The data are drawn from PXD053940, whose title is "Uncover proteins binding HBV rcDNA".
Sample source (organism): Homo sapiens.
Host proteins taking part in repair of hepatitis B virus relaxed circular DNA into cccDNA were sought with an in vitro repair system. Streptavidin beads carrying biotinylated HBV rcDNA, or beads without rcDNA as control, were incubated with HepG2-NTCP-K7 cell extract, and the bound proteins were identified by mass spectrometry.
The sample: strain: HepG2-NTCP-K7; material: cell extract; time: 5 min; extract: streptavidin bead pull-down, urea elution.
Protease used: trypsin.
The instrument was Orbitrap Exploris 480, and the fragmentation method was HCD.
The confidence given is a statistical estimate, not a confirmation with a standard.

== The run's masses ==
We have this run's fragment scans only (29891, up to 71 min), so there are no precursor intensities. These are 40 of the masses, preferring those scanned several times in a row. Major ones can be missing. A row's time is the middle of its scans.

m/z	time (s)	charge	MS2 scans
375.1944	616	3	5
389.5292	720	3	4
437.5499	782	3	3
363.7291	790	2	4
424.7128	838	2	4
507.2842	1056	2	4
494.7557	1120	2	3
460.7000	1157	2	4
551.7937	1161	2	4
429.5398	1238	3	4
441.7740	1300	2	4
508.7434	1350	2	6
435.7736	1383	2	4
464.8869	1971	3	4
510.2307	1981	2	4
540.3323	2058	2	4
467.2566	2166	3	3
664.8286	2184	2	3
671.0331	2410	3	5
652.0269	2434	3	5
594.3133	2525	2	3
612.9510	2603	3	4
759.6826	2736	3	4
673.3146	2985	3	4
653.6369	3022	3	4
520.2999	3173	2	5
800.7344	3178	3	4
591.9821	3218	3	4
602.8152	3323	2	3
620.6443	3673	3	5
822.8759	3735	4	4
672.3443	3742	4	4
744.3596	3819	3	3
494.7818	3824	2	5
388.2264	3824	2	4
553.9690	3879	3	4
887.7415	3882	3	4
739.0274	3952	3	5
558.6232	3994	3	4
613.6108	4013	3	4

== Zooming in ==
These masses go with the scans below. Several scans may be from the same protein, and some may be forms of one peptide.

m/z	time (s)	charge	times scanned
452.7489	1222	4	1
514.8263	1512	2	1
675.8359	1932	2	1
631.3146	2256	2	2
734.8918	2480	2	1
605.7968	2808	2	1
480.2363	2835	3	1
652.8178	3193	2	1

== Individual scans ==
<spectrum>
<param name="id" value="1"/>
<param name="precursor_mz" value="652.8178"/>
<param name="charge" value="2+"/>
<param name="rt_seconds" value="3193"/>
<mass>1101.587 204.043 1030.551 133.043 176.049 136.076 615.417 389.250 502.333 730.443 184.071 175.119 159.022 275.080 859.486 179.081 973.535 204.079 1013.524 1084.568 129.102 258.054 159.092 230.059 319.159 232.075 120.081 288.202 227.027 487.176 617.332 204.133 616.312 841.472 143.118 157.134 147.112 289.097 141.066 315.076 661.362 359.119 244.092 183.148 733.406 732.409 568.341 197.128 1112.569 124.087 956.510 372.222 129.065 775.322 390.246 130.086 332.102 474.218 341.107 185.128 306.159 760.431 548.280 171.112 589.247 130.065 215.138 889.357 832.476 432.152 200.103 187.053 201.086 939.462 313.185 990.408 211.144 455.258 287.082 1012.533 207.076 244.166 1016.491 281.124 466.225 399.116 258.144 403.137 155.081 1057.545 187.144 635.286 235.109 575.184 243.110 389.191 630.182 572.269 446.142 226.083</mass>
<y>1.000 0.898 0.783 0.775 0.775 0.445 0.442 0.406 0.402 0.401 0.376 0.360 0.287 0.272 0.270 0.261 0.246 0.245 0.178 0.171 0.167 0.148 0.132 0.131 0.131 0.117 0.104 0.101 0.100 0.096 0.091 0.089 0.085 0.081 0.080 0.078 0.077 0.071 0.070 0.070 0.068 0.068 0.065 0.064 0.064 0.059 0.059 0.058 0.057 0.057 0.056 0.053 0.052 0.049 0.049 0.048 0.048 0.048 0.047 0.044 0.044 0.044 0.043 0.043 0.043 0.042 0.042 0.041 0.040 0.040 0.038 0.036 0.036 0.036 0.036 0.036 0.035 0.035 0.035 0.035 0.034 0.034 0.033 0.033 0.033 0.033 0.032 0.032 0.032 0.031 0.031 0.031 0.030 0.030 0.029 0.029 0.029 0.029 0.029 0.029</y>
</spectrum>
Explained peaks: 175.119 [y1 +R], 288.202 [y2 +L], 389.250 [y3 +T], 502.333 [y4 +I], 615.417 [y5 +I], 730.443 [y6 +D], 859.486 [y7 +E], 973.535 [y8 +N], 1030.551 [y9 +G], 1101.587 [y10 +A], 204.043 [b1 +[Carbamyl]-C[Carbamidomethyl]], 275.080 [b2 +A], 332.102 [b3 +G], 446.142 [b4 +N], 575.184 [b5 +E], 372.222 [y3-NH3], 841.472 [y7-H2O], 956.510 [y8-NH3], 1012.533 [y9-H2O], 1013.524 [y9-NH3], 1084.568 [y10-NH3], 176.049 [a1], 129.065 [internal AG], 187.144 [internal IT-CO], 197.128 [internal IT-H2O], 215.138 [internal IT], 226.083 [internal NE-H2O], 243.110 [internal AGN], 244.092 [internal NE], 341.107 [internal NED-H2O], 359.119 [internal NED], 133.043 [imm. C(cam)]
Proposed peptide: [Carbamyl]-C[Carbamidomethyl]AGNEDIITLR 90%
From: Proliferating cell nuclear antigen (PCNA, P12004)

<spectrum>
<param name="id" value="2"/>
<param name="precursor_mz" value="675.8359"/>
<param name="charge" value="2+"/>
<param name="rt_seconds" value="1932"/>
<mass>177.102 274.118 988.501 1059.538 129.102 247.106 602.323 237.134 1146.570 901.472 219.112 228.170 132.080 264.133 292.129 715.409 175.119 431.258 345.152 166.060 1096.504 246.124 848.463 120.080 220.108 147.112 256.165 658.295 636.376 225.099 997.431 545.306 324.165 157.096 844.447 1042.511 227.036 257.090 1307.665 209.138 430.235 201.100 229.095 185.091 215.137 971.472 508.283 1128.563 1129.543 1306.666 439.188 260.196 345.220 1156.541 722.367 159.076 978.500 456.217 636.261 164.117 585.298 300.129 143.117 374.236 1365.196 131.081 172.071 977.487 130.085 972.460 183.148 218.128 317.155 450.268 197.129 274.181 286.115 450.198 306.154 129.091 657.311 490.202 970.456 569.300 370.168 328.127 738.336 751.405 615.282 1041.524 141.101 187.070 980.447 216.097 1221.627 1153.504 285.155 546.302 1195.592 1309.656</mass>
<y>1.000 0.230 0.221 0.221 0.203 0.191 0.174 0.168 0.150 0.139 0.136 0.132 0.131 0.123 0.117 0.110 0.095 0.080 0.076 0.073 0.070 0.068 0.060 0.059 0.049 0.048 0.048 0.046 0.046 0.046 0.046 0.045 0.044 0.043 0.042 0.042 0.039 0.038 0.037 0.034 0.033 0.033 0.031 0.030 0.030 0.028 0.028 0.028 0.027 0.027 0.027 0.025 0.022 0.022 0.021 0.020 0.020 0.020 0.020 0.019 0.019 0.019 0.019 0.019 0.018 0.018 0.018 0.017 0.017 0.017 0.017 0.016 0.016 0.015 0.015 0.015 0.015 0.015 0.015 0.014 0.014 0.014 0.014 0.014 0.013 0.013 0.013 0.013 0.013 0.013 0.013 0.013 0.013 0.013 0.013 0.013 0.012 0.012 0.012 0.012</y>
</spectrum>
Explained peaks: 147.112 [y1 +K], 260.196 [y2 +I], 374.236 [y3 +N], 431.258 [y4 +G], 545.306 [y5 +N], 602.323 [y6 +G], 715.409 [y7 +L], 844.447 [y8 +E], 901.472 [y9 +G], 988.501 [y10 +S], 1059.538 [y11 +A], 1146.570 [y12 +S], 292.129 [b2 +[Carbamidomethyl]-FS], 450.198 [b4 +AS], 636.261 [b6 +GE], 129.102 [y1-H2O], 130.085 [y1-NH3], 585.298 [y6-NH3], 971.472 [y10-NH3], 1041.524 [y11-H2O], 1042.511 [y11-NH3], 1128.563 [y12-H2O], 1129.543 [y12-NH3], 274.118 [b2-H2O], 345.152 [b3-H2O], 177.102 [a1], 264.133 [a2], 131.081 [internal SA-CO], 159.076 [internal SA], 172.071 [internal GN], 187.070 [internal GE], 216.097 [internal ASG], 285.155 [internal LGN], 286.115 [internal NGN], 120.080 [imm. F]
Proposed peptide: [Carbamidomethyl]-FSASGELGNGNIK 80%
From: Proliferating cell nuclear antigen (PCNA, P12004), if the peptide is right

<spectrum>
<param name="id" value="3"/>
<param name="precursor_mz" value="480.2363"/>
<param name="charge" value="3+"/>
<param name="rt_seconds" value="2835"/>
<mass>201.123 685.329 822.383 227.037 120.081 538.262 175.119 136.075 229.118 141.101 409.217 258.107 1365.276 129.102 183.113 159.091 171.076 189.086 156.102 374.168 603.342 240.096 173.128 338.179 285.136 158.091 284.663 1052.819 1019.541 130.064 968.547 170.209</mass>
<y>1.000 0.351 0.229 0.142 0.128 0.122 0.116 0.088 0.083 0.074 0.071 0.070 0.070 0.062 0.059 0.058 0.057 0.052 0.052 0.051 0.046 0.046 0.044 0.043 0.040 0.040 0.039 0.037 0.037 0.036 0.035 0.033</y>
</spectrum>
Explained peaks: 175.119 [y1 +R], 338.179 [y2 +Y], 409.217 [y3 +A], 538.262 [y4 +E], 685.329 [y5 +F], 822.383 [y6 +H], 229.118 [b2 +DI], 158.091 [y1-NH3], 201.123 [a2], 171.076 [internal TS-H2O], 189.086 [internal TS], 285.136 [internal HF], 120.081 [imm. F], 136.075 [imm. Y]
Proposed peptide: DITSSIHFEAYR 99%
From: Septin-9 (SEPTIN9, Q9UHD8)

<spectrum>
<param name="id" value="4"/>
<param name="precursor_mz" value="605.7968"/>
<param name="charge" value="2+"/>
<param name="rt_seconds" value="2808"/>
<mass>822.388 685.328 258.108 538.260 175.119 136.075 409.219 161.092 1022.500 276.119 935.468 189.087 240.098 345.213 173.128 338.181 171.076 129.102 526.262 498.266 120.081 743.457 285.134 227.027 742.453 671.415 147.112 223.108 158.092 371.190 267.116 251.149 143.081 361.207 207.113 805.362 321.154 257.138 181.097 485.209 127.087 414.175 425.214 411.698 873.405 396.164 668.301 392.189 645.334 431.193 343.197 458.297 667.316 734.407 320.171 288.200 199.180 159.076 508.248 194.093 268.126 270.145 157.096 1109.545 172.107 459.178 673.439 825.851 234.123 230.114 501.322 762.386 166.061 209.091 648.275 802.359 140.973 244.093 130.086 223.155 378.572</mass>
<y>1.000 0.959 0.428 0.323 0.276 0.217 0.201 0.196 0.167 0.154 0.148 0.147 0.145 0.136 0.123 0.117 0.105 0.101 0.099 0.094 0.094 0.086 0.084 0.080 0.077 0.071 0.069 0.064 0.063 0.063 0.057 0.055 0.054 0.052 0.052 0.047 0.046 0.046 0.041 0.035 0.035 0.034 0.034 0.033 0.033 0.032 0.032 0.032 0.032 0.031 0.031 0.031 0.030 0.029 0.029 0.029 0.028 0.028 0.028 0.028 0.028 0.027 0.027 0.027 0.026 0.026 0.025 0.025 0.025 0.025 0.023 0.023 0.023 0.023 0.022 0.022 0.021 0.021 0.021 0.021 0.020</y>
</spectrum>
Against scan 3, the neutral mass is about 228.11 Da lighter. The peaks in common include that scan's y1, y2, y3, y4, y5 and y6.
Explained peaks: 175.119 [y1 +R], 338.181 [y2 +Y], 409.219 [y3 +A], 538.260 [y4 +E], 685.328 [y5 +F], 822.388 [y6 +H], 411.698 [y6^2], 935.468 [y7 +I], 1022.500 [y8 +S], 1109.545 [y9 +S], 189.087 [b2 +TS], 276.119 [b3 +S], 526.262 [b5 +IH], 873.405 [b8 +FEA], 158.092 [y1-NH3], 320.171 [y2-H2O], 321.154 [y2-NH3], 392.189 [y3-NH3], 667.316 [y5-H2O], 668.301 [y5-NH3], 805.362 [y6-NH3], 171.076 [b2-H2O], 258.108 [b3-H2O], 371.190 [b4-H2O], 508.248 [b5-H2O], 161.092 [a2], 498.266 [a5], 223.155 [internal IH-CO], 251.149 [internal IH], 257.138 [internal HF-CO], 285.134 [internal HF], 396.164 [internal HFE-H2O], 414.175 [internal HFE], 425.214 [internal SSIH], 120.081 [imm. F], 136.075 [imm. Y]
Proposed peptide: TSSIHFEAYR 99%
From: Septin-9 (SEPTIN9, Q9UHD8)

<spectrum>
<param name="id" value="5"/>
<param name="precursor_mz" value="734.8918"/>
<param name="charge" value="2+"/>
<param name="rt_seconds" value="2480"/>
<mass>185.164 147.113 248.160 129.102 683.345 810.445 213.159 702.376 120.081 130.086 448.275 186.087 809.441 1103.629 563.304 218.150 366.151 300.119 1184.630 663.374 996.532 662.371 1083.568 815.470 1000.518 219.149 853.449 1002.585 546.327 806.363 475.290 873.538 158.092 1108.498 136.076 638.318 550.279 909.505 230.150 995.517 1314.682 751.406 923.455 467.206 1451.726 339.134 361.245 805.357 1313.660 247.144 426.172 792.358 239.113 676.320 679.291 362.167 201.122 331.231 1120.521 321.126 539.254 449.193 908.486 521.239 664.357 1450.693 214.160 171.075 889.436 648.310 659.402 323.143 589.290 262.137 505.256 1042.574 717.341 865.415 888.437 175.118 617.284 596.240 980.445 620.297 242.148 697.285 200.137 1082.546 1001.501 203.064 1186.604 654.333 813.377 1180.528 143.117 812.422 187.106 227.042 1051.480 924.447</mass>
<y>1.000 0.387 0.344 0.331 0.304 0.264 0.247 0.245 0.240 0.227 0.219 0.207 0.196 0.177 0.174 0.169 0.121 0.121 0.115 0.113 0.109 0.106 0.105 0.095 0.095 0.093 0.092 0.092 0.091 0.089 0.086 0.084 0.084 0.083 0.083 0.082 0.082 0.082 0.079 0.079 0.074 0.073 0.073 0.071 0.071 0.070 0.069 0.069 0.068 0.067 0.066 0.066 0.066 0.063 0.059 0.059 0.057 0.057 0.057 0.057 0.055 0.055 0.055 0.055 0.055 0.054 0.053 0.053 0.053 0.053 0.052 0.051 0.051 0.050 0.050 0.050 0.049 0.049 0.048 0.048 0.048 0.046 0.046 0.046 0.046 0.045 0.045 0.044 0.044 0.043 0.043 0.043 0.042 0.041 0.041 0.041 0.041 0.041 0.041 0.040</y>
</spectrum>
Explained peaks: 147.113 [y1 +K], 218.150 [y2 +A], 331.231 [y3 +L], 475.290 [y5 +GS], 546.327 [y6 +A], 659.402 [y7 +L], 873.538 [y9 +TL], 1002.585 [y10 +E], 1103.629 [y11 +T], 366.151 [b3 +[Carbamyl]-GQH], 467.206 [b4 +T], 596.240 [b5 +E], 697.285 [b6 +T], 923.455 [b8 +LL], 129.102 [y1-H2O], 130.086 [y1-NH3], 200.137 [y2-H2O], 201.122 [y2-NH3], 449.193 [b4-H2O], 679.291 [b6-H2O], 792.358 [b7-H2O], 1120.521 [b11-H2O], 242.148 [internal LAG]
Proposed peptide: [Carbamyl]-GQHTETLLAGSLAK 75%
From: General transcription factor IIH subunit 3 (GTF2H3, Q13889), if the peptide is right

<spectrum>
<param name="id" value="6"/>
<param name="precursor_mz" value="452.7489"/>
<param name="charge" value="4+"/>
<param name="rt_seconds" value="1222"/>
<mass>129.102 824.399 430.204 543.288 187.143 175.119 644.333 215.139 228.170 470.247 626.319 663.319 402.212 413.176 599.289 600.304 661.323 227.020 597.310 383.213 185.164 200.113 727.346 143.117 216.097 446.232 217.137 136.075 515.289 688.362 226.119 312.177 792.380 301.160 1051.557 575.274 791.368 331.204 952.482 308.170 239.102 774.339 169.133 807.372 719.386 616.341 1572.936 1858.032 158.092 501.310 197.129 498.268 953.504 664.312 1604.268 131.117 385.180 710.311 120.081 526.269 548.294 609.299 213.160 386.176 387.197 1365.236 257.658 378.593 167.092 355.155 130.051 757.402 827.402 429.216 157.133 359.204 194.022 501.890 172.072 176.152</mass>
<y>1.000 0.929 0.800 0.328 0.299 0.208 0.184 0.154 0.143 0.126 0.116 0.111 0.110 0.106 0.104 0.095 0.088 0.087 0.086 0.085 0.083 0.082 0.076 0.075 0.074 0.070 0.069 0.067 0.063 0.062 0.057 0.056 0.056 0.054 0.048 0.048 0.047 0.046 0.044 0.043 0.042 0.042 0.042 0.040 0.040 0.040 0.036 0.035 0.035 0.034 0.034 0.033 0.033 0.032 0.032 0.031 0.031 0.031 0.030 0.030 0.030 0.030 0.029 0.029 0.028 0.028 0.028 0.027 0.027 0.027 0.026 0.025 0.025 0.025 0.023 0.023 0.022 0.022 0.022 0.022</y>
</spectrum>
Explained peaks: 175.119 [y1 +R], 312.177 [y2 +H], 383.213 [y3 +A], 470.247 [y4 +S], 599.289 [y5 +E], 727.346 [y6 +Q], 824.399 [y7 +P], 1051.557 [y9 +VK], 200.113 [b1 +[Carbamyl]-R], 301.160 [b2 +T], 430.204 [b3 +E], 543.288 [b4 +I], 644.333 [b5 +T], 158.092 [y1-NH3], 807.372 [y7-NH3], 413.176 [b3-NH3], 626.319 [b5-H2O], 402.212 [a3], 515.289 [a4], 616.341 [a5], 185.164 [internal IV-CO], 187.143 [internal IT-CO], 197.129 [internal IT-H2O], 213.160 [internal IV], 215.139 [internal IT], 226.119 [internal PQ], 228.170 [internal VK]
Proposed peptide: [Carbamyl]-RTEITIVKPQESAHR 90%
From: Septin-9 (SEPTIN9, Q9UHD8)

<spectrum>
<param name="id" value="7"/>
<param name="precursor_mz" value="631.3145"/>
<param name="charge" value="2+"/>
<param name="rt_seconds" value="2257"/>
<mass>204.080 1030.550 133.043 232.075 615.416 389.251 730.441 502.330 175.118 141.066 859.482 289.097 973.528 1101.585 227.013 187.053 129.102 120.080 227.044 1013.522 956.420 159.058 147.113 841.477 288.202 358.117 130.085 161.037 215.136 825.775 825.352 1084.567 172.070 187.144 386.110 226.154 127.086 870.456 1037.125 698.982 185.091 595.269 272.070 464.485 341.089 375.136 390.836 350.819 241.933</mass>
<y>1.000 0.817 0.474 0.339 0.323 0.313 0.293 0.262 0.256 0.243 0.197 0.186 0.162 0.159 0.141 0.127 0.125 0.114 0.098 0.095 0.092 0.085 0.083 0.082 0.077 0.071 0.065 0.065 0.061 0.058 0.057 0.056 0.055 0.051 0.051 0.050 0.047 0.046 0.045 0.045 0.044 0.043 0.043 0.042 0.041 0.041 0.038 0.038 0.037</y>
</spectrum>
Relative to scan 1, this peptide measures about 43.01 Da lighter. The peaks in common include that scan's y3, y4, y5, y6, y7, y8, y9 and y10. Moved by the same mass: that scan's b2 to 232.075, b3 to 289.097.
Explained peaks: 175.118 [y1 +R], 288.202 [y2 +L], 389.251 [y3 +T], 502.330 [y4 +I], 615.416 [y5 +I], 730.441 [y6 +D], 859.482 [y7 +E], 973.528 [y8 +N], 1030.550 [y9 +G], 1101.585 [y10 +A], 232.075 [b2 +C[Carbamidomethyl]A], 289.097 [b3 +G], 841.477 [y7-H2O], 1013.522 [y9-NH3], 1084.567 [y10-NH3], 386.110 [b4-NH3], 956.420 [b9-H2O], 133.043 [a1], 204.080 [a2], 172.070 [internal GN], 187.144 [internal IT-CO], 215.136 [internal IT]
Proposed peptide: C[Carbamidomethyl]AGNEDIITLR 99%
From: Proliferating cell nuclear antigen (PCNA, P12004)

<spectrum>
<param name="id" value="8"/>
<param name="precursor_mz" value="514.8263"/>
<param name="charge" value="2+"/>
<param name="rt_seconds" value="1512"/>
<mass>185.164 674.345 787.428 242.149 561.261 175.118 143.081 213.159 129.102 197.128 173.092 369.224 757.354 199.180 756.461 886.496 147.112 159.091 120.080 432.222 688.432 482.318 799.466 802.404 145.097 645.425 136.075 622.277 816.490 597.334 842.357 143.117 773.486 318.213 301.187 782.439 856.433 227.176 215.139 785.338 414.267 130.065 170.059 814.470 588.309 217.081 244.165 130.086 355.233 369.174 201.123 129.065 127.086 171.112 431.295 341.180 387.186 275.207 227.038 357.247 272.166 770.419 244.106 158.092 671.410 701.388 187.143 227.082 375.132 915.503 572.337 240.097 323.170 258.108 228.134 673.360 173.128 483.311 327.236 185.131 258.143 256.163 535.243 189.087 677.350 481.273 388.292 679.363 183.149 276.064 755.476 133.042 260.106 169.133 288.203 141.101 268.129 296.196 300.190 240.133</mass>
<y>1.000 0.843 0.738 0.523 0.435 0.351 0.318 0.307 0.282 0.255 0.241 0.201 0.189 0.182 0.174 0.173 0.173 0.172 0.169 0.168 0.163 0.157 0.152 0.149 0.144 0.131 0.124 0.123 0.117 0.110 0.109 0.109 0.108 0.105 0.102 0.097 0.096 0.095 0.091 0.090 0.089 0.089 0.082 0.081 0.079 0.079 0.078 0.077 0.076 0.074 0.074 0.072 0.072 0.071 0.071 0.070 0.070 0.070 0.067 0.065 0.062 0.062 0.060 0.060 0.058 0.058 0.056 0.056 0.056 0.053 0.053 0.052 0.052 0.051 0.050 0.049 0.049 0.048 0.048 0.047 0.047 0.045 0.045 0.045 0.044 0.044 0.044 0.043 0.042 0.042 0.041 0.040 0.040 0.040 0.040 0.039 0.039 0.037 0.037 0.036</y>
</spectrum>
Explained peaks: 147.112 [y1 +K], 318.213 [y2 +K[Carbamyl]], 431.295 [y3 +L], 688.432 [y6 +GSI], 816.490 [y7 +Q], 213.159 [b2 +LV], 129.102 [y1-H2O], 130.086 [y1-NH3], 301.187 [y2-NH3], 414.267 [y3-NH3], 671.410 [y6-NH3], 799.466 [y7-NH3], 185.164 [a2]
Proposed peptide: LVQGSILK[Carbamyl]K 75%
From: Proliferating cell nuclear antigen (PCNA, P12004), if the peptide is right

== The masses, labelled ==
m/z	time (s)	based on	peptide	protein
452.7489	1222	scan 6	[Carbamyl]-RTEITIVKPQESAHR	SEPTIN9
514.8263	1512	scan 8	LVQGSILK[Carbamyl]K (uncertain)	PCNA, if the peptide is right
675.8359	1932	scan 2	[Carbamidomethyl]-FSASGELGNGNIK (uncertain)	PCNA, if the peptide is right
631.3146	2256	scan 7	C[Carbamidomethyl]AGNEDIITLR	PCNA
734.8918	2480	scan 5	[Carbamyl]-GQHTETLLAGSLAK (uncertain)	GTF2H3, if the peptide is right
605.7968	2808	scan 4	TSSIHFEAYR	SEPTIN9
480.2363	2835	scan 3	DITSSIHFEAYR	SEPTIN9
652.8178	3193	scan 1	[Carbamyl]-C[Carbamidomethyl]AGNEDIITLR	PCNA

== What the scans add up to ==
- Scans 3, 4 and 6: 3 peptides of Septin-9 (SEPTIN9, Q9UHD8). These scans cover residues 149-163 and 550-561 of its 586 residues.